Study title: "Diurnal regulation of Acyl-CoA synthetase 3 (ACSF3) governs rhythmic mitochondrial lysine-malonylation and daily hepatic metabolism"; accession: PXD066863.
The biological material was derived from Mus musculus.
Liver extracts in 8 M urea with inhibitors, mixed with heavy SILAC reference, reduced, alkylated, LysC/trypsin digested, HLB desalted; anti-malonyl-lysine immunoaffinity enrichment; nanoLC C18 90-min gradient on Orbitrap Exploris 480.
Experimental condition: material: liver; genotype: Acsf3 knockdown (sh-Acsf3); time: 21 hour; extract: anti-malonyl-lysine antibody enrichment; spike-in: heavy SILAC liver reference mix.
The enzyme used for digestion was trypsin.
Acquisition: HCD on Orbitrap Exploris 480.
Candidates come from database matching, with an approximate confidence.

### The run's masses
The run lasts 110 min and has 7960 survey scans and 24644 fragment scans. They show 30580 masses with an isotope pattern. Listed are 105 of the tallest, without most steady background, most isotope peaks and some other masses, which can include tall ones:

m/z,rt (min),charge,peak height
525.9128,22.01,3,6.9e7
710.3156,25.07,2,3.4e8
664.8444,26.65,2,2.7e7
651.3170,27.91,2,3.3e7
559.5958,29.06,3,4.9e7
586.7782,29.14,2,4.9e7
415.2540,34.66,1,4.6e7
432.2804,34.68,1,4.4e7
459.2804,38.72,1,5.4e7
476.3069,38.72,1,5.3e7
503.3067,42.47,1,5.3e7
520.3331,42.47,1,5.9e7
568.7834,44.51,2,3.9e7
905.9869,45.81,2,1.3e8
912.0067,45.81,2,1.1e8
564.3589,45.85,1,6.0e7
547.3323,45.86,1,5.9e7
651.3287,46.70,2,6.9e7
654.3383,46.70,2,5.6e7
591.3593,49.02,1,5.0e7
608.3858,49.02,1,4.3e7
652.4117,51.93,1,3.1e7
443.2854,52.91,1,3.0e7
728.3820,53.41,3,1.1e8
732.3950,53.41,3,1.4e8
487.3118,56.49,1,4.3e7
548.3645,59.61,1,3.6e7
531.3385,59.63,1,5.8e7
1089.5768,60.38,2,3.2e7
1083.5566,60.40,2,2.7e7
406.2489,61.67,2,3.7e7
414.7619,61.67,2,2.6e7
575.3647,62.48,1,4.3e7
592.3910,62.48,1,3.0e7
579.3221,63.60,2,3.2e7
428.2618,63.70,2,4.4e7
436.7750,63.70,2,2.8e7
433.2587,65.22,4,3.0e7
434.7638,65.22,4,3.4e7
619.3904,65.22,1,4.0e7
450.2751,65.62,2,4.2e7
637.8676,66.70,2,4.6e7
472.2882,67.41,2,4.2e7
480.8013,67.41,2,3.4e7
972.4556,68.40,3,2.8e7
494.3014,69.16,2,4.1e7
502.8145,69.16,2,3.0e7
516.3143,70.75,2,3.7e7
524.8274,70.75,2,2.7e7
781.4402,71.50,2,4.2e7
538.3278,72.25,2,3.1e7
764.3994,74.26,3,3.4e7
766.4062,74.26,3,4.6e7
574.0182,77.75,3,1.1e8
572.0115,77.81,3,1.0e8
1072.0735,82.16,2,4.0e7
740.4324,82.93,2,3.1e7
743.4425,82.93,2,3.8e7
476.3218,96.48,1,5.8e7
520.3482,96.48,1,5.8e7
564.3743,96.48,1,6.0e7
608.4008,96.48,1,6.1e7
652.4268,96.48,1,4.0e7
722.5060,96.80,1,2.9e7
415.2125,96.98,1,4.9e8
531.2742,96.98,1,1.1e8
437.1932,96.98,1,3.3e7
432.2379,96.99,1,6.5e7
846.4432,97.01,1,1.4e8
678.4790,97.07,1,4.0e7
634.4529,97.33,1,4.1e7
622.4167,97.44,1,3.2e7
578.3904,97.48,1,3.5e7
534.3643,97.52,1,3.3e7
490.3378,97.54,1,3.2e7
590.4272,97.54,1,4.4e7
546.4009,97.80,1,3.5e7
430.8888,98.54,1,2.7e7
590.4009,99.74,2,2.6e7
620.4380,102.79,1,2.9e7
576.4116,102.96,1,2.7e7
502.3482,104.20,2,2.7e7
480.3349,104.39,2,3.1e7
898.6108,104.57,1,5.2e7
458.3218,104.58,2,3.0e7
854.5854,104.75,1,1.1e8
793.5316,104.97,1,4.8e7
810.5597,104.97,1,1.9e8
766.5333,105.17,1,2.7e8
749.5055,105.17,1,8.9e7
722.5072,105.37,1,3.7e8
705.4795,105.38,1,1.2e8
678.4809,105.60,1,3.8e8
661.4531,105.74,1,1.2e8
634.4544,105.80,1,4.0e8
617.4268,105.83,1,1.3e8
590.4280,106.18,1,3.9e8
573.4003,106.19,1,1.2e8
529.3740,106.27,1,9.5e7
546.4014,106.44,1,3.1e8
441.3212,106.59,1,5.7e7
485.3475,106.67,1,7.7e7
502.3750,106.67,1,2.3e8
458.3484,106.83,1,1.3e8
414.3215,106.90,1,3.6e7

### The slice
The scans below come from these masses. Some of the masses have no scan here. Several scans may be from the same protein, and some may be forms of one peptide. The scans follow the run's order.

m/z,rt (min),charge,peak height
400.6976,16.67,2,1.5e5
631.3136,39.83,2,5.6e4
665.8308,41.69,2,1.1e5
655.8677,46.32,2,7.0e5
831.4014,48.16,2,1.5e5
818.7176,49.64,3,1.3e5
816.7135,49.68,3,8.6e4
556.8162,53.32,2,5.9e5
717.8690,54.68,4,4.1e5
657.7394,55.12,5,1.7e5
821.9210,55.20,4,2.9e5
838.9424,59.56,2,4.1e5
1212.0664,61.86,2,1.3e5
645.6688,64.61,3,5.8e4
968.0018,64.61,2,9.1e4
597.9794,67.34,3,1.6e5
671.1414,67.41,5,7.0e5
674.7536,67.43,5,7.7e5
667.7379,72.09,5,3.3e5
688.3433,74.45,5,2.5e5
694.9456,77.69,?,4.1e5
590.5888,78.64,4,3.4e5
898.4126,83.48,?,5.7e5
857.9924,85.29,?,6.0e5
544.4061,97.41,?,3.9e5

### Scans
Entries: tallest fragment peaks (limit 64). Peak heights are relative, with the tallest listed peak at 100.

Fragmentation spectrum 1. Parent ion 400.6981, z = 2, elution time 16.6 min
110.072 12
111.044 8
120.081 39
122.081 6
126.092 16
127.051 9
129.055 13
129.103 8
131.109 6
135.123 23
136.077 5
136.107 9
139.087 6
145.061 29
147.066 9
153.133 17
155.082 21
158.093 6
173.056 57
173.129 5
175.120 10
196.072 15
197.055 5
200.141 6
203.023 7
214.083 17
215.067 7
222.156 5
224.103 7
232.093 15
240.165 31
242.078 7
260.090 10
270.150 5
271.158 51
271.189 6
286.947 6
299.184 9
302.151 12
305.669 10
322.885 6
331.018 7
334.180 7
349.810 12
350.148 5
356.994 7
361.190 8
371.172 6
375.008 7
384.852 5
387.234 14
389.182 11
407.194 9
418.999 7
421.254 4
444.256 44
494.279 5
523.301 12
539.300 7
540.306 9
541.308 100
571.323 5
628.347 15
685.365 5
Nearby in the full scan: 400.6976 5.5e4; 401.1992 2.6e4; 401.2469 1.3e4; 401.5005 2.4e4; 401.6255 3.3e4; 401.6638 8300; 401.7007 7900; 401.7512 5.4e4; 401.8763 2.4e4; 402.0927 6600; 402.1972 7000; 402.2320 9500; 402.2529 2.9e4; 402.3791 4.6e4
Fragment assignments: y1+ at 153.133 | y2+ at 240.165 | y3+ at 387.234 | y4+ at 444.256 | y5+ at 541.308 | y5++ at 271.158 | y6+ at 628.347 | y7+ at 685.365 | b2+ at 173.056 | b3+ at 260.090 | y1-H2O+ at 135.123 | y1-NH3+ at 136.107 | y2-H2O+ at 222.156 | y5-H2O+ at 523.301 | y6-H2O++ at 305.669 | y7-H2O++ at 334.180 | b3-H2O+ at 242.078 | a2+ at 145.061 | a3+ at 232.093 | int PG at 155.082 | int PGF at 302.151 | int SPGF at 389.182 | F immonium at 120.081
Rank 1: DGSPGFSK[Label:13C(6)]
Estimated probability: 99%
Alternative assignments: none found
Protein: Glycine N-methyltransferase (Gnmt, Q9QXF8)

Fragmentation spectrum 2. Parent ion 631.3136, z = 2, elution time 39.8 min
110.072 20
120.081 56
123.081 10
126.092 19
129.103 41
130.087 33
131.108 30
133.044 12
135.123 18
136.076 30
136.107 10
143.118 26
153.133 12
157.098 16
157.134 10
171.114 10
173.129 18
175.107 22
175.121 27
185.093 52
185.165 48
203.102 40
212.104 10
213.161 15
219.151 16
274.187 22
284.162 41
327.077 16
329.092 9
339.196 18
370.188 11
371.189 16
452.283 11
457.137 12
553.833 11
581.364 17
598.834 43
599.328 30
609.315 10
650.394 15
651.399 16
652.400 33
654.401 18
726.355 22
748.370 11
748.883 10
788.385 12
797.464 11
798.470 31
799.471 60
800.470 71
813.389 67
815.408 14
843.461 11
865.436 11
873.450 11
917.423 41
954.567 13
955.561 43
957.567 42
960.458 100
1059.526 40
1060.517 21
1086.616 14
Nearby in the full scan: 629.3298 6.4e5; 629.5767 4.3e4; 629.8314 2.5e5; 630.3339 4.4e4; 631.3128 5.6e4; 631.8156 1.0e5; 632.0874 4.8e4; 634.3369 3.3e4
Fragment assignments: y1+ at 153.133 | y3+ at 339.196 | y4+ at 452.283 | y6+ at 726.355 | y7+ at 813.389 | y8+ at 960.458 | y9+ at 1059.526 | b2+ at 203.102 | y1-H2O+ at 135.123 | y1-NH3+ at 136.107 | b2-H2O+ at 185.093 | b3-H2O+ at 284.162 | a2+ at 175.107 | F immonium at 120.081 | C(cam) immonium at 133.044
Rank 1: TTVFSC[Carbamidomethyl]NLGEK[Label:13C(6)]
Estimated probability: 99%
Alternative assignments: none found
Protein: Fatty acid-binding protein 5 (Fabp5, Q05816)

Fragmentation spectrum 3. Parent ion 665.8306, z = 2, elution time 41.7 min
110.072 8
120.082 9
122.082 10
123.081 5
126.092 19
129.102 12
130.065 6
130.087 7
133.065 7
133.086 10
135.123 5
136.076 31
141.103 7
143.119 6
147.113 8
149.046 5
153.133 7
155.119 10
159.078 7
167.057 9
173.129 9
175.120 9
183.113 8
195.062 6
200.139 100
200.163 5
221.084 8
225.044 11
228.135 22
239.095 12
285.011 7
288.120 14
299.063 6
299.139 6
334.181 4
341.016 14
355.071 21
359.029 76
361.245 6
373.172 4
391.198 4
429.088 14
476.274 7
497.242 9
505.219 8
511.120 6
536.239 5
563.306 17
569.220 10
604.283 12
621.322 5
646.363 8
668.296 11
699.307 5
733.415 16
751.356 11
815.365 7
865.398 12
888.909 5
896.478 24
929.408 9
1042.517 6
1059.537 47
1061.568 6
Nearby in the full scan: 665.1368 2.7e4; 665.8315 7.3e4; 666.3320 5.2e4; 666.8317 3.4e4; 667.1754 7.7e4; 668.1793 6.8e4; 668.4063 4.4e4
Fragment assignments: y1+ at 147.113 | y3+ at 361.245 | y4+ at 476.274 | y5+ at 563.306 | b2+ at 228.135 | b3+ at 391.198 | y1-H2O+ at 129.102 | y1-NH3+ at 130.087 | a2+ at 200.139 | Y immonium at 136.076
Rank 1: NIYYK[Malonyl]SDLTK
Estimated probability: 99%
Alternative assignments: none found
Protein: Glycine N-methyltransferase (Gnmt, Q9QXF8)

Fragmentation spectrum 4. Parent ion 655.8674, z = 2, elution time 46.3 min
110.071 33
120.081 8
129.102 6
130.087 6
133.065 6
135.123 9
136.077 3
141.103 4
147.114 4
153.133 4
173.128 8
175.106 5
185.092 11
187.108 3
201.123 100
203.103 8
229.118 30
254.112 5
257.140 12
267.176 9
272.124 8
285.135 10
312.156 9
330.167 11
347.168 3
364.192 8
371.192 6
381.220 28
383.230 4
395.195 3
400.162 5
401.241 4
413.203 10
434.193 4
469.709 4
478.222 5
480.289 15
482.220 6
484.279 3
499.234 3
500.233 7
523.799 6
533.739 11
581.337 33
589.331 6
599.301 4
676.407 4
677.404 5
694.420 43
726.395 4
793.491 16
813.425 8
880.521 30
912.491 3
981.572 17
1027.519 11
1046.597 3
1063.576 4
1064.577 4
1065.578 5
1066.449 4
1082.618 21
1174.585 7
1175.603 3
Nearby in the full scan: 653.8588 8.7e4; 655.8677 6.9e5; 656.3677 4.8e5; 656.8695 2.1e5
Fragment assignments: y1+ at 153.133 | y2+ at 267.176 | y3+ at 381.220 | y4+ at 480.289 | y5+ at 581.337 | y6+ at 694.420 | y7+ at 793.491 | y8+ at 880.521 | y9+ at 981.572 | y10+ at 1082.618 | b2+ at 229.118 | b3+ at 330.167 | y1-H2O+ at 135.123 | y3-NH3+ at 364.192 | y6-H2O+ at 676.407 | b3-H2O+ at 312.156 | b4-H2O+ at 413.203 | b5-H2O+ at 500.233 | b6-H2O+ at 599.301 | a2+ at 201.123 | int TT-H2O at 185.092 | int SV at 187.108 | int TT at 203.103 | int TSVL at 401.241
Rank 1: DITTSVLTVNNK[Label:13C(6)]
Estimated probability: 99%
Alternative assignments: none found
Protein: Glycine N-methyltransferase (Gnmt, Q9QXF8)

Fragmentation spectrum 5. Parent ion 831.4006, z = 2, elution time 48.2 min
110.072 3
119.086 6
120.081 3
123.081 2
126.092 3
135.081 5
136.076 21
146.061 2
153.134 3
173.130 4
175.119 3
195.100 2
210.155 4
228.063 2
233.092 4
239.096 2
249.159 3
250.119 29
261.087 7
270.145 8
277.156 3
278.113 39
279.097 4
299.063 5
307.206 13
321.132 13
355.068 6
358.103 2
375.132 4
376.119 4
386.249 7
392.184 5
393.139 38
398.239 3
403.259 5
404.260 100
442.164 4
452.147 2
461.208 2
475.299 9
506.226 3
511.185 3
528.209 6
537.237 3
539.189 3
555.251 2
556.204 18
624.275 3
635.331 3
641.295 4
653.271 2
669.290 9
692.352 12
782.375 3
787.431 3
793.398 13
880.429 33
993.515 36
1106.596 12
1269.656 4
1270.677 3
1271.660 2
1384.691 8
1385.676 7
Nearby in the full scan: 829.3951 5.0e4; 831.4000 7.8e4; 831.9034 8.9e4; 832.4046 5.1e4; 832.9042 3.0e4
Fragment assignments: y1+ at 153.134 | y2+ at 210.155 | y3+ at 307.206 | y4+ at 404.260 | y5+ at 475.299 | y6+ at 635.331 | y7+ at 692.352 | y8+ at 793.398 | y9+ at 880.429 | y10+ at 993.515 | y11+ at 1106.596 | y12+ at 1269.656 | y13+ at 1384.691 | b2+ at 278.113 | b3+ at 393.139 | b4+ at 556.204 | b5+ at 669.290 | b6+ at 782.375 | y4-H2O+ at 386.249 | b2-NH3+ at 261.087 | b3-H2O+ at 375.132 | b3-NH3+ at 376.119 | a2+ at 250.119 | a4+ at 528.209 | a5+ at 641.295 | int YI-CO at 249.159 | int YI at 277.156 | int YD at 279.097 | int DYI at 392.184 | int YDY at 442.164 | Y immonium at 136.076
Rank 1: NYDYILSTGC[Carbamidomethyl]APPGK[Label:13C(6)]
Estimated probability: 99%
Alternative assignments: none found
Protein: Glycine N-methyltransferase (Gnmt, Q9QXF8)

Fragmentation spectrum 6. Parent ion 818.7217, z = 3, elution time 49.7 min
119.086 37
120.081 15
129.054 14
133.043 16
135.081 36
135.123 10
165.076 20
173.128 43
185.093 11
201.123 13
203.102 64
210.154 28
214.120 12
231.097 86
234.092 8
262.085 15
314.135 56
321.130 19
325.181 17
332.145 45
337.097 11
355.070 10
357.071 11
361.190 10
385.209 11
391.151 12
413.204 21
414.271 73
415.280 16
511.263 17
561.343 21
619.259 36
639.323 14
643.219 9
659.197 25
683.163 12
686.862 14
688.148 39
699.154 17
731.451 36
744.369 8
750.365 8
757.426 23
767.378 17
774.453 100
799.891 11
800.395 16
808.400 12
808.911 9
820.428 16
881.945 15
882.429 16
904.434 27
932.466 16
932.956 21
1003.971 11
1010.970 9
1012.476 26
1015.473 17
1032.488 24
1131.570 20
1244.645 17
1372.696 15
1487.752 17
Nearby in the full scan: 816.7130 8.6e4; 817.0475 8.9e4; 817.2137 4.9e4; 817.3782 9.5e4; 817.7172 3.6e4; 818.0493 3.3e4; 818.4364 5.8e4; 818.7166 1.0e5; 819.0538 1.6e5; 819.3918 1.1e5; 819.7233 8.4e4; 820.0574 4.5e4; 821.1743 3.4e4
Fragment assignments: y2+ at 210.154 | y3+ at 325.181 | y4+ at 511.263 | y5+ at 639.323 | y6+ at 767.378 | y7+ at 904.434 | y8+ at 1032.488 | y9+ at 1131.570 | y10+ at 1244.645 | y12+ at 1372.696 | y12++ at 686.862 | y13+ at 1487.752 | y13++ at 744.369 | y14++ at 808.400 | y15++ at 881.945 | y16++ at 932.466 | y17++ at 1012.476 | b2+ at 231.097 | b3+ at 332.145 | y1-H2O+ at 135.123 | y6-NH3+ at 750.365 | y8-NH3+ at 1015.473 | y14-NH3++ at 799.891 | y17-NH3++ at 1003.971 | b3-H2O+ at 314.135 | b4-H2O+ at 413.204 | a2+ at 203.102 | int TV-CO at 173.128 | int TV at 201.123 | int C[Carbamidomethyl]T-CO at 234.092 | int C[Carbamidomethyl]T at 262.085 | F immonium at 120.081 | C(cam) immonium at 133.043 | y14-NH3++ isotope at 800.395
Rank 1: TETVC[Carbamidomethyl]TFQDGALVQHQQWDGK[Label:13C(6)]
Estimated probability: 99%
Alternative assignments: none found
Protein: Fatty acid-binding protein 5 (Fabp5, Q05816)

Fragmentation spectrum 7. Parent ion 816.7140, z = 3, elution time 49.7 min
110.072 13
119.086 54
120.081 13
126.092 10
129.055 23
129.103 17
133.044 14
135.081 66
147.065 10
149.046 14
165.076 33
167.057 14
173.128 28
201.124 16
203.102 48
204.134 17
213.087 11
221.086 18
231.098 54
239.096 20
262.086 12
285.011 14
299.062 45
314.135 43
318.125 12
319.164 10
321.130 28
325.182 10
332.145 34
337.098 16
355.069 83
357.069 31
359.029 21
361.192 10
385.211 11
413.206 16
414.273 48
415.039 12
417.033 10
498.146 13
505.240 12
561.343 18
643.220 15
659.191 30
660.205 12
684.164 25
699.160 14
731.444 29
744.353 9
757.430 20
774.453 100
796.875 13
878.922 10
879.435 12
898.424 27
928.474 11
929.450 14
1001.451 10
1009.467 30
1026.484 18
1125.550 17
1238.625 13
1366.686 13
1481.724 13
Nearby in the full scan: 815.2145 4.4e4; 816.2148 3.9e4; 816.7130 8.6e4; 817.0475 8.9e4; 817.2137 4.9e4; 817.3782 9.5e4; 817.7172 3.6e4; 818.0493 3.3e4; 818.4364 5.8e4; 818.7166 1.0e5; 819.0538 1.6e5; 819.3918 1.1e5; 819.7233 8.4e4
Against scan 6, the neutral mass is about 6.02 Da lighter. The peaks in common include that scan's b2+ and b3+. Shifted by that mass: scan 6's y2+ to 204.134, y3+ to 319.164, y4+ to 505.240, y7+ to 898.424, y8+ to 1026.484.
Fragment assignments: y2+ at 204.134 | y3+ at 319.164 | y4+ at 505.240 | y7+ at 898.424 | y8+ at 1026.484 | y9+ at 1125.550 | y10+ at 1238.625 | y12+ at 1366.686 | y13+ at 1481.724 | y15++ at 878.922 | y16++ at 929.450 | y17++ at 1009.467 | b2+ at 231.098 | b3+ at 332.145 | y1-H2O+ at 129.103 | y14-NH3++ at 796.875 | b2-H2O+ at 213.087 | b3-H2O+ at 314.135 | b4-H2O+ at 413.206 | a2+ at 203.102 | H immonium at 110.072 | F immonium at 120.081 | C(cam) immonium at 133.044
Rank 1: TETVC[Carbamidomethyl]TFQDGALVQHQQWDGK
Estimated probability: 99%
Alternative assignments: none found
Protein: Fatty acid-binding protein 5 (Fabp5, Q05816)

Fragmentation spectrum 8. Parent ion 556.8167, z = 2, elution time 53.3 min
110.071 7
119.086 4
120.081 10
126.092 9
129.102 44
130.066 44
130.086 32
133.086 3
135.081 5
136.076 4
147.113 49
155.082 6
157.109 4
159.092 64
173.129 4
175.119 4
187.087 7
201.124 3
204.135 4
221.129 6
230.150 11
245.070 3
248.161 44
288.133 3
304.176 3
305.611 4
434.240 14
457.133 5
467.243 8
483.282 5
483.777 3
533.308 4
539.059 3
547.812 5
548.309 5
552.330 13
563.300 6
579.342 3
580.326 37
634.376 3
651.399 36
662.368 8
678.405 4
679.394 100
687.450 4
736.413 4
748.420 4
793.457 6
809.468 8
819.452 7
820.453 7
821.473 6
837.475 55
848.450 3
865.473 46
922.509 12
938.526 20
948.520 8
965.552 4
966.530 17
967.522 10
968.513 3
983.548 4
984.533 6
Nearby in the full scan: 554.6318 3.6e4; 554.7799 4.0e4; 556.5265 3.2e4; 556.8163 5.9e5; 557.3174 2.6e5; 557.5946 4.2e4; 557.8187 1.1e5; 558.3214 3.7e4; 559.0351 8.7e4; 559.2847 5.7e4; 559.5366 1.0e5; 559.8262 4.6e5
Fragment assignments: y1+ at 147.113 | y2+ at 248.161 | y3+ at 434.240 | y4+ at 533.308 | b2+ at 304.176 | b3+ at 467.243 | b4+ at 580.326 | b5+ at 679.394 | b6+ at 865.473 | b7+ at 966.530 | y1-H2O+ at 129.102 | y1-NH3+ at 130.086 | y2-H2O+ at 230.150 | b4-NH3+ at 563.300 | b5-NH3+ at 662.368 | b6-NH3+ at 848.450 | b7-H2O+ at 948.520 | a4+ at 552.330 | a5+ at 651.399 | a6+ at 837.475 | a7+ at 938.526 | prec-H2O++ at 547.812 | prec-NH3++ at 548.309 | int WT at 288.133 | F immonium at 120.081 | Y immonium at 136.076 | W immonium at 159.092
Rank 1: RFYIVWTK
Estimated probability: 99%
Alternative assignments: none found
Protein: Immunity-related GTPase family M protein 1 (Irgm1, Q60766)

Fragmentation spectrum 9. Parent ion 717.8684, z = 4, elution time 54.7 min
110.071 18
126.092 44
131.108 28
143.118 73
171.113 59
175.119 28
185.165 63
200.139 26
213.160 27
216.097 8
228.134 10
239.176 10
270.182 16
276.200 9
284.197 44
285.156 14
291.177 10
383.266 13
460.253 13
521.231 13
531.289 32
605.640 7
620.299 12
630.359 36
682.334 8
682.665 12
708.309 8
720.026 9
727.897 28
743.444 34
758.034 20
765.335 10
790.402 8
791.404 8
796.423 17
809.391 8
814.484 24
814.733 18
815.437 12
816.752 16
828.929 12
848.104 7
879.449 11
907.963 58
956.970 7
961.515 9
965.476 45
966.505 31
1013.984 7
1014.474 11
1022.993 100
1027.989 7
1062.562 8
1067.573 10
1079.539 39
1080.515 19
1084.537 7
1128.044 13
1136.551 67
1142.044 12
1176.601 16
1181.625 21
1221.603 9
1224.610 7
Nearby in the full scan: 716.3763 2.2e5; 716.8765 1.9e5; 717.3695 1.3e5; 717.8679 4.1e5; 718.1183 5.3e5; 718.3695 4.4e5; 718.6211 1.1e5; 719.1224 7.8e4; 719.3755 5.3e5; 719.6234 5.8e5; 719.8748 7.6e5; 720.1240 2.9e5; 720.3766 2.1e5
Fragment assignments: y1+ at 175.119 | y4+ at 460.253 | y5+ at 531.289 | y6+ at 630.359 | y7+ at 743.444 | y8+ at 814.484 | y13++ at 727.897 | y15++ at 828.929 | y16++ at 879.449 | y17++ at 907.963 | y17+++ at 605.640 | y18++ at 965.476 | y19++ at 1022.993 | y19+++ at 682.334 | y20++ at 1079.539 | y20+++ at 720.026 | y21++ at 1136.551 | y21+++ at 758.034 | b2+ at 171.113 | b3+ at 284.197 | b4+ at 383.266 | b18++ at 1027.989 | y18-NH3++ at 956.970 | y19-H2O++ at 1013.984 | y19-NH3++ at 1014.474 | y21-NH3++ at 1128.044 | b23-H2O++ at 1224.610 | a2+ at 143.118 | int VI-CO at 185.165 | int NI-CO at 200.139 | int VI at 213.160 | int NI at 228.134 | H immonium at 110.071 | y19+++ isotope at 682.665
Rank 1: AVIVK[Malonyl]NIDDGTSDRPYSHALVAGIDR
Estimated probability: 99%
Alternative assignments: none found
Protein: Large ribosomal subunit protein eL27 (Rpl27, P61358)

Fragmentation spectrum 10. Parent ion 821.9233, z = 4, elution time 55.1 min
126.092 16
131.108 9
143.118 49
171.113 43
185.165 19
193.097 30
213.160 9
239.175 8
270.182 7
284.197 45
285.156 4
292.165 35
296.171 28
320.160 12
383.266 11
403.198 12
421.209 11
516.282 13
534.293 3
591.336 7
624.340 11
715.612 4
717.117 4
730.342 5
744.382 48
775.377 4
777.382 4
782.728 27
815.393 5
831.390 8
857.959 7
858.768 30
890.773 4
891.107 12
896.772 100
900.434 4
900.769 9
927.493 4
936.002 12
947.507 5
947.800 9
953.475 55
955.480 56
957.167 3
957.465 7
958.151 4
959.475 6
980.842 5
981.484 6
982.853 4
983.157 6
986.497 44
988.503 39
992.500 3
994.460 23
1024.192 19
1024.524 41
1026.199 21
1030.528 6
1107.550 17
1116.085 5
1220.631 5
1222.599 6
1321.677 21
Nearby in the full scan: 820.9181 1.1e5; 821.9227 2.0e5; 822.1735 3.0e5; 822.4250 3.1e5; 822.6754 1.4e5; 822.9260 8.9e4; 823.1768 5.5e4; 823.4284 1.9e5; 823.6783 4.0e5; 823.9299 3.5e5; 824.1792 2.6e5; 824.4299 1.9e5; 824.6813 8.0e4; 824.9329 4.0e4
Compared with scan 9, the neutral mass is about 416.22 Da heavier. Recurring here: scan 9's b2+, b3+ and b4+. Moved by the same mass, divided by the ion's charge: scan 9's y1+ to 591.336 (y4+ here), y5+ to 947.507 (y8+ here), y13++ to 936.002 (y16++ here), y17++ to 1116.085 (y20++ here), y17+++ to 744.382 (y20+++ here).
Fragment assignments: y4+ at 591.336 | y4++ at 296.171 | y8+ at 947.507 | y15++ at 857.959 | y16++ at 936.002 | y16+++ at 624.340 | y20++ at 1116.085 | y20+++ at 744.382 | y21+++ at 782.728 | y23+++ at 858.768 | y24+++ at 896.772 | b2+ at 171.113 | b3+ at 284.197 | b4+ at 383.266 | b17++ at 959.475 | y16-NH3++ at 927.493 | y20-NH3++ at 1107.550 | y22-NH3++ at 1222.599 | b14-NH3++ at 777.382 | a2+ at 143.118 | int VI-CO at 185.165 | int VI at 213.160
Rank 1: AVIVK[Malonyl]NIDDGTSDRPYSHALVAGIDRYPR
Estimated probability: 90%
Alternative assignments: none found
Protein: Large ribosomal subunit protein eL27 (Rpl27, P61358)

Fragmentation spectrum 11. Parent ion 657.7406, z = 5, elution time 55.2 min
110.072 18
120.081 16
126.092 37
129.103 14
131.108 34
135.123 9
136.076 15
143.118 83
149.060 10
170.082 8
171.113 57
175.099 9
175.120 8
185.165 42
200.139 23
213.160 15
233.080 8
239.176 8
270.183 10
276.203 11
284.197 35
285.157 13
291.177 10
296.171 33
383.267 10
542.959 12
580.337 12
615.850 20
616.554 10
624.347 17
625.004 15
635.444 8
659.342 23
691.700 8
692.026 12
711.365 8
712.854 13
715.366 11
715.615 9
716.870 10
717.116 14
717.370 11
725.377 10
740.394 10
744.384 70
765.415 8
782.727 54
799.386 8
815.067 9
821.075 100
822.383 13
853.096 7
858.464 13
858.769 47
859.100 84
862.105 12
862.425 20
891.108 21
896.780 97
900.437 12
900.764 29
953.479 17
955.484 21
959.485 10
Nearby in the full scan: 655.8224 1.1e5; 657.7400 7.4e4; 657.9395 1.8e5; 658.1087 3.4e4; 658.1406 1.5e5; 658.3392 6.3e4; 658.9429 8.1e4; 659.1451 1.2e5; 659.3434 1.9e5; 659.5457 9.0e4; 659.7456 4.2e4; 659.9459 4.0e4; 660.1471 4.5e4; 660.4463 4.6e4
Same neutral mass as scan 10, in a different charge state and at about the same time. Recurring here: scan 10's b3+, b4+, y4++, y16+++, y20+++, y21+++, y23+++ and y24+++.
Fragment assignments: y1+ at 175.120 | y4++ at 296.171 | y10++ at 580.337 | y11++ at 615.850 | y16+++ at 624.347 | y18+++ at 691.700 | y19+++ at 725.377 | y20+++ at 744.384 | y21+++ at 782.727 | y22+++ at 821.075 | y23+++ at 858.769 | y24+++ at 896.780 | b2+ at 171.113 | b3+ at 284.197 | b4+ at 383.267 | y7-H2O+ at 858.464 | a2+ at 143.118 | int VI-CO at 185.165 | int VI at 213.160 | H immonium at 110.072 | Y immonium at 136.076 | y23+++ isotope at 859.100
Rank 1: AVIVK[Malonyl]NIDDGTSDRPYSHALVAGIDRYPR
Estimated probability: 99%
Alternative assignments: none found
Protein: Large ribosomal subunit protein eL27 (Rpl27, P61358)

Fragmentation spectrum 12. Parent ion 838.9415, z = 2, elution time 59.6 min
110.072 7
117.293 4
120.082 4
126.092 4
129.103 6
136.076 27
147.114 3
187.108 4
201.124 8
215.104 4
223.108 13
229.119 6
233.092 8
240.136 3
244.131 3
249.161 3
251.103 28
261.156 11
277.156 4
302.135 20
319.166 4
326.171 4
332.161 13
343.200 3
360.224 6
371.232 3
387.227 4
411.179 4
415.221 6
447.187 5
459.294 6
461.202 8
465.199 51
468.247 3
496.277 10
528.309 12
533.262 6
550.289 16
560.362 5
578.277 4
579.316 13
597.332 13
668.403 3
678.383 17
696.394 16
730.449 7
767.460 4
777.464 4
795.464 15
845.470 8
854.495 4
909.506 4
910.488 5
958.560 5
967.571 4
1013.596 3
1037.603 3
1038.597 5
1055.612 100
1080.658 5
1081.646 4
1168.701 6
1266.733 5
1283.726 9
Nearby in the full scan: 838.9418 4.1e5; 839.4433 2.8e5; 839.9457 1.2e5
Fragment assignments: y1+ at 147.114 | y2+ at 261.156 | y3+ at 360.224 | y4+ at 459.294 | b2+ at 251.103 | b4+ at 465.199 | b5+ at 578.277 | y1-H2O+ at 129.103 | y2-NH3+ at 244.131 | y3-NH3+ at 343.200 | b2-H2O+ at 233.092 | b3-H2O+ at 332.161 | b4-H2O+ at 447.187 | a2+ at 223.108 | a5+ at 550.289 | int SVD at 302.135 | int DIP at 326.171 | int K[Malonyl]TV at 415.221 | Y immonium at 136.076
Rank 1: YSVDIPLDK[Malonyl]TVVNK
Estimated probability: 99%
Alternative assignments: none found
Protein: Large ribosomal subunit protein eL27 (Rpl27, P61358)

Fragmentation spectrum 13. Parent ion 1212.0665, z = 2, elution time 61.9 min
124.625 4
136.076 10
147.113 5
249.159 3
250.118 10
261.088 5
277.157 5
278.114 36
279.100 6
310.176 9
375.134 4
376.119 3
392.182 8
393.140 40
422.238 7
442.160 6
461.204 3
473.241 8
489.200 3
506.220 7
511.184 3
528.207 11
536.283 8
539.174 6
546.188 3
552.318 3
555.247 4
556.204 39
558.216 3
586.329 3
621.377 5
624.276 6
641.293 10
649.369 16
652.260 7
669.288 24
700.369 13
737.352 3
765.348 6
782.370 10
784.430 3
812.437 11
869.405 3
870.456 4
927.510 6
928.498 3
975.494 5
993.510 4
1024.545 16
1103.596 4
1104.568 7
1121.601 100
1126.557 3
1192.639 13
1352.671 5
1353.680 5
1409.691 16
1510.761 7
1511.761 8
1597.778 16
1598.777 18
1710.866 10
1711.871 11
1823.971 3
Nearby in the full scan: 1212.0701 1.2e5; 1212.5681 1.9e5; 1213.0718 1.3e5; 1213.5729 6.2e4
Relative to scan 5, this peptide measures about 761.33 Da heavier. Recurring here: that scan's b2+, b3+, b4+, b5+ and b6+.
Fragment assignments: y1+ at 147.113 | y2+ at 310.176 | y3+ at 473.241 | y4+ at 586.329 | y5+ at 700.369 | b2+ at 278.114 | b3+ at 393.140 | b4+ at 556.204 | b5+ at 669.288 | b6+ at 782.370 | b7+ at 869.405 | b2-NH3+ at 261.088 | b3-H2O+ at 375.134 | b4-NH3+ at 539.174 | b5-NH3+ at 652.260 | b6-NH3+ at 765.348 | a2+ at 250.118 | a4+ at 528.207 | a5+ at 641.293 | int DYI at 392.182 | int YDY at 442.160 | int YDYI at 555.247 | Y immonium at 136.076
Rank 1: NYDYILSTGC[Carbamidomethyl]APPGK[Malonyl]NIYYK
Estimated probability: 99%
Alternative assignments: none found
Protein: Glycine N-methyltransferase (Gnmt, Q9QXF8)

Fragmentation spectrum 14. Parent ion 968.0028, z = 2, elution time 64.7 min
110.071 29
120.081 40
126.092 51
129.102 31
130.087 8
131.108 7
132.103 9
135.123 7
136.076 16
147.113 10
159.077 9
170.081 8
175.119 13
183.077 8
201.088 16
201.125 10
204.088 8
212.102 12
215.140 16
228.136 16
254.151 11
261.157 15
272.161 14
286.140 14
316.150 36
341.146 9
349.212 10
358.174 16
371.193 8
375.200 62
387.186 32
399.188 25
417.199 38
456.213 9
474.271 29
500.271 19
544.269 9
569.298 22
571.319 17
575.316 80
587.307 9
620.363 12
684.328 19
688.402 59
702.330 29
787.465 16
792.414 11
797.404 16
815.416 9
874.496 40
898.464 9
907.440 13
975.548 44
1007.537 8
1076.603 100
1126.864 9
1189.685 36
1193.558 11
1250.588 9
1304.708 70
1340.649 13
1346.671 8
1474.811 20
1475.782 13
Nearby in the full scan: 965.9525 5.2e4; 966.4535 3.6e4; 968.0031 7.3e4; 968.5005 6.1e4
Fragment assignments: y1+ at 147.113 | y2+ at 261.157 | y3+ at 375.200 | y4+ at 474.271 | y5+ at 575.316 | y6+ at 688.402 | y7+ at 787.465 | y8+ at 874.496 | y9+ at 975.548 | y10+ at 1076.603 | y11+ at 1189.685 | y12+ at 1304.708 | b3+ at 316.150 | b4+ at 417.199 | y1-H2O+ at 129.102 | y1-NH3+ at 130.087 | y3-NH3+ at 358.174 | b4-H2O+ at 399.188 | int TV at 201.125 | int LT at 215.140
Rank 1: SDLTK[Malonyl]DITTSVLTVNNK
Estimated probability: 99%
Alternative assignments: none found
Protein: Glycine N-methyltransferase (Gnmt, Q9QXF8)

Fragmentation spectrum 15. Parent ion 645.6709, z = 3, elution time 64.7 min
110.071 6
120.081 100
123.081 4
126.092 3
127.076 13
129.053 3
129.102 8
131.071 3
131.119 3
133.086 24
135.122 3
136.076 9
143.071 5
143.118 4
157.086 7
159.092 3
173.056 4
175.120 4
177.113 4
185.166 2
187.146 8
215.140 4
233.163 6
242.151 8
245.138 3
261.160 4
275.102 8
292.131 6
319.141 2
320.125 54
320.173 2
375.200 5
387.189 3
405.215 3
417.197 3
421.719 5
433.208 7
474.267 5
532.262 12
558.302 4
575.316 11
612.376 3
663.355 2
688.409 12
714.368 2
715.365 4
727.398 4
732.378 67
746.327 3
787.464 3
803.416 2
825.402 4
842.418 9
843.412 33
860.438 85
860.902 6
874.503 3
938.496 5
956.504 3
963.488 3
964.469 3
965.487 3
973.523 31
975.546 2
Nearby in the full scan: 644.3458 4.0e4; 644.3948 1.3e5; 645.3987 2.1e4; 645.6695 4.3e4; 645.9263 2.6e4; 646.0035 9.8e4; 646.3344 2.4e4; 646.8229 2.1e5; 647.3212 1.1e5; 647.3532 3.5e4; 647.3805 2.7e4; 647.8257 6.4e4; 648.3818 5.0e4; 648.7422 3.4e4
Same neutral mass as scan 14, in a different charge state and at about the same time. The peaks in common include scan 14's y2+, y3+, y4+, y5+, y6+, y7+, y8+ and y9+.
Fragment assignments: y2+ at 261.160 | y3+ at 375.200 | y4+ at 474.267 | y5+ at 575.316 | y6+ at 688.409 | y7+ at 787.464 | y8+ at 874.503 | y9+ at 975.546 | b4+ at 417.197 | b6+ at 746.327 | y1-H2O+ at 129.102
Rank 1: SDLTK[Malonyl]DITTSVLTVNNK
Estimated probability: 90%
Alternative assignments: none found
Protein: Glycine N-methyltransferase (Gnmt, Q9QXF8)

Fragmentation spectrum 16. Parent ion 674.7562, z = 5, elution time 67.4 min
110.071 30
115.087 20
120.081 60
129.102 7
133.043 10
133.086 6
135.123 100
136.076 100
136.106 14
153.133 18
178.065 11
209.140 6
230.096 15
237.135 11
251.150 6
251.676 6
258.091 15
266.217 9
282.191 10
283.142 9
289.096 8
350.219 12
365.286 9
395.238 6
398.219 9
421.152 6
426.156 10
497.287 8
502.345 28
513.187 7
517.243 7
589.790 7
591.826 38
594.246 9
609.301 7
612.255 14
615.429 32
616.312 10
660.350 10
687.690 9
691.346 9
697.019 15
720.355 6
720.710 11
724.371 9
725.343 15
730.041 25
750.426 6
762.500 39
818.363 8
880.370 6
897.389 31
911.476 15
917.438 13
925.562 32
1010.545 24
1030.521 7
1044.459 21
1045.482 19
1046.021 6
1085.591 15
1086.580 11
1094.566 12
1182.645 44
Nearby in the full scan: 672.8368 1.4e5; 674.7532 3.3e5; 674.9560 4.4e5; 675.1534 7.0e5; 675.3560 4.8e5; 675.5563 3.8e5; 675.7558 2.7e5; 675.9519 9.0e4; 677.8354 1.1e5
Fragment assignments: y1+ at 153.133 | y2+ at 266.217 | y3+ at 365.286 | y4+ at 502.345 | y4++ at 251.676 | y5+ at 615.429 | y6+ at 762.500 | y7+ at 925.562 | y8+ at 1085.591 | y9+ at 1182.645 | y9++ at 591.826 | b2+ at 289.096 | b3+ at 426.156 | b4+ at 513.187 | b5+ at 612.255 | b6+ at 725.343 | b8+ at 897.389 | b9+ at 1044.459 | b10++ at 589.790 | b18+++ at 697.019 | b19++ at 1094.566 | b19+++ at 730.041 | y1-H2O+ at 135.123 | y1-NH3+ at 136.106 | b5-H2O+ at 594.246 | b8-NH3+ at 880.370 | a1+ at 133.043 | int HV-CO at 209.140 | int PC[Carbamidomethyl]-CO at 230.096 | int HV at 237.135 | int IH at 251.150 | int PC[Carbamidomethyl] at 258.091 | int FK[Label:13C(6)] at 282.191 | int PGQ at 283.142 | int IHV at 350.219 | int K[Label:13C(6)]PY at 395.238 | int FIH at 398.219 | int PC[Carbamidomethyl]Y at 421.152 | int FIHV at 497.287 | int PGQAY at 517.243 | int PGQAYV at 616.312 | int PC[Carbamidomethyl]YFIH at 818.363 | H immonium at 110.071 | F immonium at 120.081 | Y immonium at 136.076
Rank 1: C[Carbamidomethyl]QHSVLGDFK[Label:13C(6)]PYK[Label:13C(6)]PGQAYVPC[Carbamidomethyl]YFIHVLK[Label:13C(6)]
Estimated probability: 99%
Alternative assignments: none found
Protein: Glycine N-methyltransferase (Gnmt, Q9QXF8)

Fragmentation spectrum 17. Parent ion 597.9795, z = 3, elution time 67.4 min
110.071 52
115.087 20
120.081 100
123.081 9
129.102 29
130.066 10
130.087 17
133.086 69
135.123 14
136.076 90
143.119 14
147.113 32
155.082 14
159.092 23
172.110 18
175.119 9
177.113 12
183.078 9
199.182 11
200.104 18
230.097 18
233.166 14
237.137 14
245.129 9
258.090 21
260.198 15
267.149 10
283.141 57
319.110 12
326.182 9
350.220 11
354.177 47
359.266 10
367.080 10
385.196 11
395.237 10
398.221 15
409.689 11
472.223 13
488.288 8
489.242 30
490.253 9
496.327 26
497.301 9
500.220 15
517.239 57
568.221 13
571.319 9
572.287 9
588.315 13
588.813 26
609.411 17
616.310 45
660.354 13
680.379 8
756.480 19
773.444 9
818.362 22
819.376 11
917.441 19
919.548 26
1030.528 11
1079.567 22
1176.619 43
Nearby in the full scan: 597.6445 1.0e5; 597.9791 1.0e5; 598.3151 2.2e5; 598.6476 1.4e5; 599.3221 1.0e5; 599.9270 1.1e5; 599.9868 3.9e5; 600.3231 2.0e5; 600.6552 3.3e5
Fragment assignments: y1+ at 147.113 | y2+ at 260.198 | y3+ at 359.266 | y4+ at 496.327 | y5+ at 609.411 | y6+ at 756.480 | y7+ at 919.548 | y8+ at 1079.567 | y9+ at 1176.619 | y9++ at 588.813 | b2+ at 155.082 | b3+ at 283.141 | b4+ at 354.177 | b5+ at 517.239 | b6+ at 616.310 | y1-H2O+ at 129.102 | y1-NH3+ at 130.087 | b5-NH3+ at 500.220 | a4+ at 326.182 | a6+ at 588.315 | int QA-CO at 172.110 | int QA at 200.104 | int PC[Carbamidomethyl]-CO at 230.097 | int HV at 237.137 | int PC[Carbamidomethyl] at 258.090 | int IHV at 350.220 | int FIH at 398.221 | int PC[Carbamidomethyl]YF at 568.221 | int PC[Carbamidomethyl]YFIH at 818.362 | H immonium at 110.071 | F immonium at 120.081 | Y immonium at 136.076
Rank 1: PGQAYVPC[Carbamidomethyl]YFIHVLK
Estimated probability: 99%
Alternative assignments: none found
Protein: Glycine N-methyltransferase (Gnmt, Q9QXF8)

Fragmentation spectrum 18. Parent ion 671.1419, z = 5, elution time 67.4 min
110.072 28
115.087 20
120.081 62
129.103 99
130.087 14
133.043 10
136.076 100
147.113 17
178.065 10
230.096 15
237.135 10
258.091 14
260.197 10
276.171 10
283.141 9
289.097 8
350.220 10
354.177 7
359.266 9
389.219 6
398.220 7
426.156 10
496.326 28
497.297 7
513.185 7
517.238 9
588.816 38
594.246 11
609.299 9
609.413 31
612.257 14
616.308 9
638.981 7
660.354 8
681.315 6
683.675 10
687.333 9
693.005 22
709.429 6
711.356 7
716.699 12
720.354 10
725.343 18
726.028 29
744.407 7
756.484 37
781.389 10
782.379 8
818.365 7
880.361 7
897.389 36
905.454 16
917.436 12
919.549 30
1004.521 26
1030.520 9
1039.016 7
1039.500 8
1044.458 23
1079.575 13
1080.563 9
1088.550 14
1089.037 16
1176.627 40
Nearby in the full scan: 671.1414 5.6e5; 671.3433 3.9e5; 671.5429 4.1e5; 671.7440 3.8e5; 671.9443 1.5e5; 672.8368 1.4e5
Against scan 16, this peptide measures about 18.07 Da lighter. The peaks in common include scan 16's b2+, b3+, b4+, b5+, b6+, b8+ and b9+.
Fragment assignments: y1+ at 147.113 | y2+ at 260.197 | y3+ at 359.266 | y4+ at 496.326 | y5+ at 609.413 | y6+ at 756.484 | y7+ at 919.549 | y8+ at 1079.575 | y9+ at 1176.627 | y9++ at 588.816 | b2+ at 289.097 | b3+ at 426.156 | b4+ at 513.185 | b5+ at 612.257 | b6+ at 725.343 | b8+ at 897.389 | b9+ at 1044.458 | b18+++ at 693.005 | b19+++ at 726.028 | y1-H2O+ at 129.103 | y1-NH3+ at 130.087 | b5-H2O+ at 594.246 | b8-NH3+ at 880.361 | a1+ at 133.043 | int PC[Carbamidomethyl]-CO at 230.096 | int HV at 237.135 | int PC[Carbamidomethyl] at 258.091 | int FK at 276.171 | int PGQ at 283.141 | int IHV at 350.220 | int PGQA at 354.177 | int KPY at 389.219 | int FIH at 398.220 | int PGQAY at 517.238 | int PGQAYV at 616.308 | int PC[Carbamidomethyl]YFIH at 818.365 | H immonium at 110.072 | F immonium at 120.081 | Y immonium at 136.076
Rank 1: C[Carbamidomethyl]QHSVLGDFKPYKPGQAYVPC[Carbamidomethyl]YFIHVLK
Estimated probability: 99%
Alternative assignments: none found
Protein: Glycine N-methyltransferase (Gnmt, Q9QXF8)

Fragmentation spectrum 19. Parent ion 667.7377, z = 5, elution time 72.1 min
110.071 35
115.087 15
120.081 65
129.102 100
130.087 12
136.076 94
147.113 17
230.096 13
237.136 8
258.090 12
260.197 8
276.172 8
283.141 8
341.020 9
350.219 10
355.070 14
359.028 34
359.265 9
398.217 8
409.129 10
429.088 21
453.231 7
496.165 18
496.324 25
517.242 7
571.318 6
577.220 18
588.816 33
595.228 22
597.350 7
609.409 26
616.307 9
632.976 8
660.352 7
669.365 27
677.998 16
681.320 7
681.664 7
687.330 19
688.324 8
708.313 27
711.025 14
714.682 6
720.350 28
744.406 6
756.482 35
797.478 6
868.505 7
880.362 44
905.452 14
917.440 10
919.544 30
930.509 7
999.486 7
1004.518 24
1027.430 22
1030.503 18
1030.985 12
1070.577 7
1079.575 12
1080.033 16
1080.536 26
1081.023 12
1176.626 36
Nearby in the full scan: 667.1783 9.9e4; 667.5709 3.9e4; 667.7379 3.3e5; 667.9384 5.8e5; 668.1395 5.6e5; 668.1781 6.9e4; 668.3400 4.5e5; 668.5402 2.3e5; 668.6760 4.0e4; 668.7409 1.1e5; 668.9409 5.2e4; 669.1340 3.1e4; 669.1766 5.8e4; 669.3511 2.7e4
Relative to scan 18, the neutral mass is about 17.02 Da lighter. Shared peaks include scan 18's y3+, y4+, y5+, y6+, y7+, y8+, y9+ and y9++. Moved by the same mass: that scan's b3+ to 409.129, b4+ to 496.165, b5+ to 595.228, b6+ to 708.313, b8+ to 880.362.
Fragment assignments: y1+ at 147.113 | y2+ at 260.197 | y3+ at 359.265 | y4+ at 496.324 | y5+ at 609.409 | y6+ at 756.482 | y7+ at 919.544 | y8+ at 1079.575 | y9+ at 1176.626 | y9++ at 588.816 | b3+ at 409.129 | b4+ at 496.165 | b5+ at 595.228 | b6+ at 708.313 | b8+ at 880.362 | b9+ at 1027.430 | b17+++ at 632.976 | b18+++ at 687.330 | b19++ at 1080.033 | b19+++ at 720.350 | y1-H2O+ at 129.102 | y1-NH3+ at 130.087 | b5-H2O+ at 577.220 | int PC[Carbamidomethyl]-CO at 230.096 | int HV at 237.136 | int PC[Carbamidomethyl] at 258.090 | int FK at 276.172 | int PGQ at 283.141 | int IHV at 350.219 | int FIH at 398.217 | int PGQAY at 517.242 | int PGQAYV at 616.307 | H immonium at 110.071 | F immonium at 120.081 | Y immonium at 136.076 | b19++ isotope at 1080.536
Rank 1: C[Carbamidomethyl]Q[Ammonia-loss]HSVLGDFKPYKPGQAYVPC[Carbamidomethyl]YFIHVLK
Estimated probability: 75%
Alternative assignments: none found
Protein: Glycine N-methyltransferase (Gnmt, Q9QXF8), if the peptide is right

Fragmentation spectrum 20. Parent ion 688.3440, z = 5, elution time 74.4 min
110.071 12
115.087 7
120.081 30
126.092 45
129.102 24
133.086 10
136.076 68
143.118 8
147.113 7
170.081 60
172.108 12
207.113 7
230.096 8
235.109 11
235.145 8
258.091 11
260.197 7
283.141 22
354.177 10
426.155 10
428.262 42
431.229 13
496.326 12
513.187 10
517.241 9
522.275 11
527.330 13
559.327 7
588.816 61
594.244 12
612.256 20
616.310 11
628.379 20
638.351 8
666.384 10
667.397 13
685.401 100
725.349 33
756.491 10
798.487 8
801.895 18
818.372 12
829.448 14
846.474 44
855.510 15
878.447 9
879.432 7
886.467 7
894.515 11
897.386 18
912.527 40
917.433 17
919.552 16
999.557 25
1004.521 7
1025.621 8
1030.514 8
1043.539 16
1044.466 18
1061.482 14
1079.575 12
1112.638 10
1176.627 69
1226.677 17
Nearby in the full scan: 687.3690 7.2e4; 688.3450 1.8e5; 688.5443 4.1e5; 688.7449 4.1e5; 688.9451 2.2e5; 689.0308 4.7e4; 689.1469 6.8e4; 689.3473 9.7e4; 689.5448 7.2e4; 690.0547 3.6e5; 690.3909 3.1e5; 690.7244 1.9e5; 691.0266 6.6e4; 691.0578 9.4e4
Relative to scan 18, this peptide measures about 86.01 Da heavier. Recurring here: scan 18's y1+, y2+, y4+, y6+, y7+, y8+, y9+ and y9++.
Fragment assignments: y1+ at 147.113 | y2+ at 260.197 | y4+ at 496.326 | y6+ at 756.491 | y7+ at 919.552 | y8+ at 1079.575 | y9+ at 1176.627 | y9++ at 588.816 | y10++ at 638.351 | b3+ at 426.155 | b4+ at 513.187 | b5+ at 612.256 | b6+ at 725.349 | b8+ at 897.386 | b9+ at 1044.466 | y1-H2O+ at 129.102 | b5-H2O+ at 594.244 | int PGQ at 283.141 | int PGQA at 354.177 | int AYVP at 431.229 | int PGQAY at 517.241 | int PGQAYV at 616.310 | int PC[Carbamidomethyl]YFIH at 818.372 | H immonium at 110.071 | F immonium at 120.081 | Y immonium at 136.076
Rank 1: C[Carbamidomethyl]QHSVLGDFK[Malonyl]PYKPGQAYVPC[Carbamidomethyl]YFIHVLK
Estimated probability: 55%
Alternative assignments: C[Carbamidomethyl]QHSVLGDFKPYK[Malonyl]PGQAYVPC[Carbamidomethyl]YFIHVLK, probability 45%
The peaks do not settle the modification site.
Protein: Glycine N-methyltransferase (Gnmt, Q9QXF8)

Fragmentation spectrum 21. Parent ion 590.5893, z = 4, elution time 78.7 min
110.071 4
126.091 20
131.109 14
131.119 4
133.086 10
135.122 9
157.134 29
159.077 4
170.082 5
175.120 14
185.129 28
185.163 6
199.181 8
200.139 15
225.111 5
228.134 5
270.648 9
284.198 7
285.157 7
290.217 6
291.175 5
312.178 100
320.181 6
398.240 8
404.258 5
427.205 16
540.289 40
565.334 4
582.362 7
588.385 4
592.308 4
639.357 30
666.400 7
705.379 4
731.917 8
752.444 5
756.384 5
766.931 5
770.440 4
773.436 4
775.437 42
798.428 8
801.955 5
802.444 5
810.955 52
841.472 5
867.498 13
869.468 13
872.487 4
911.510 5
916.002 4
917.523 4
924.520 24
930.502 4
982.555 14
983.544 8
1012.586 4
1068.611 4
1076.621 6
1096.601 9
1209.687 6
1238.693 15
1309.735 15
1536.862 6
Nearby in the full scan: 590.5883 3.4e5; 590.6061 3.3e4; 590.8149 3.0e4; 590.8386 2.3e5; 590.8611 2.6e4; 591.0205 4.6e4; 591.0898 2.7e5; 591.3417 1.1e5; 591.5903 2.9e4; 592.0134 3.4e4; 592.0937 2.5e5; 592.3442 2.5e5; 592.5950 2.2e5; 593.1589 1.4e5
Fragment assignments: y1+ at 175.120 | y2+ at 312.178 | y3+ at 427.205 | y4+ at 540.289 | y4++ at 270.648 | y5+ at 639.357 | y5++ at 320.181 | y6+ at 752.444 | y10+ at 1076.621 | y12++ at 666.400 | y13++ at 731.917 | y14++ at 775.437 | y15++ at 810.955 | y16++ at 867.498 | y17++ at 924.520 | b2+ at 185.129 | y14-NH3++ at 766.931 | y15-H2O++ at 801.955 | y15-NH3++ at 802.444 | y17-NH3++ at 916.002 | a2+ at 157.134 | int AS at 159.077 | int NI-CO at 200.139 | int NI at 228.134 | int GLL at 284.198 | H immonium at 110.071
Rank 1: LALK[Malonyl]NIASMVRPGGLLVIDHR
Estimated probability: 99%
Alternative assignments: none found
Protein: Glycine N-methyltransferase (Gnmt, Q9QXF8)

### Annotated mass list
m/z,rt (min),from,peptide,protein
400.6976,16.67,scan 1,DGSPGFSK[Label:13C(6)],Gnmt
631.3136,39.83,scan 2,TTVFSC[Carbamidomethyl]NLGEK[Label:13C(6)],Fabp5
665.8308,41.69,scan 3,NIYYK[Malonyl]SDLTK,Gnmt
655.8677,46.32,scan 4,DITTSVLTVNNK[Label:13C(6)],Gnmt
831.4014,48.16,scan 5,NYDYILSTGC[Carbamidomethyl]APPGK[Label:13C(6)],Gnmt
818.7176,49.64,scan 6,TETVC[Carbamidomethyl]TFQDGALVQHQQWDGK[Label:13C(6)],Fabp5
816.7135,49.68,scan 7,TETVC[Carbamidomethyl]TFQDGALVQHQQWDGK,Fabp5
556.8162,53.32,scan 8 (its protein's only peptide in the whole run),RFYIVWTK,Irgm1 (rests on one peptide)
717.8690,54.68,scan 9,AVIVK[Malonyl]NIDDGTSDRPYSHALVAGIDR,Rpl27
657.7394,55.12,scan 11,AVIVK[Malonyl]NIDDGTSDRPYSHALVAGIDRYPR,Rpl27
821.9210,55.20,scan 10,AVIVK[Malonyl]NIDDGTSDRPYSHALVAGIDRYPR,Rpl27
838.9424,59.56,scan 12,YSVDIPLDK[Malonyl]TVVNK,Rpl27
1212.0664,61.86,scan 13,NYDYILSTGC[Carbamidomethyl]APPGK[Malonyl]NIYYK,Gnmt
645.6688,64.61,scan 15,SDLTK[Malonyl]DITTSVLTVNNK,Gnmt
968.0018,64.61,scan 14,SDLTK[Malonyl]DITTSVLTVNNK,Gnmt
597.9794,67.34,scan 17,PGQAYVPC[Carbamidomethyl]YFIHVLK,Gnmt
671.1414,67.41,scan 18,C[Carbamidomethyl]QHSVLGDFKPYKPGQAYVPC[Carbamidomethyl]YFIHVLK,Gnmt
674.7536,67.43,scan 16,C[Carbamidomethyl]QHSVLGDFK[Label:13C(6)]PYK[Label:13C(6)]PGQAYVPC[Carbamidomethyl]YFIHVLK[Label:13C(6)],Gnmt
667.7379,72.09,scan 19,C[Carbamidomethyl]Q[Ammonia-loss]HSVLGDFKPYKPGQAYVPC[Carbamidomethyl]YFIHVLK (uncertain),"Gnmt, if the peptide is right"
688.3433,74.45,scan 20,C[Carbamidomethyl]QHSVLGDFK[Malonyl]PYKPGQAYVPC[Carbamidomethyl]YFIHVLK (site uncertain),Gnmt
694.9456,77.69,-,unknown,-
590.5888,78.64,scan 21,LALK[Malonyl]NIASMVRPGGLLVIDHR,Gnmt
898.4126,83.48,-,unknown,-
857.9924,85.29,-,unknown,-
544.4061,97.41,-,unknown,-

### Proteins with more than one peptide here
- Scans 1, 3, 4, 5, 13, 14, 15, 16, 17, 18, 20 and 21: 9 peptides of Glycine N-methyltransferase (Gnmt, Q9QXF8). These scans cover residues 156-213, 231-238 and 263-290 of its 293 residues. Scan 19 may belong here too.
- Scans 2, 6 and 7: 2 peptides of Fatty acid-binding protein 5 (Fabp5, Q05816). These scans cover residues 62-72 and 83-103 of its 135 residues.
- Scans 9, 10, 11 and 12: 3 peptides of Large ribosomal subunit protein eL27 (Rpl27, P61358). These scans cover residues 23-51 and 85-98 of its 136 residues.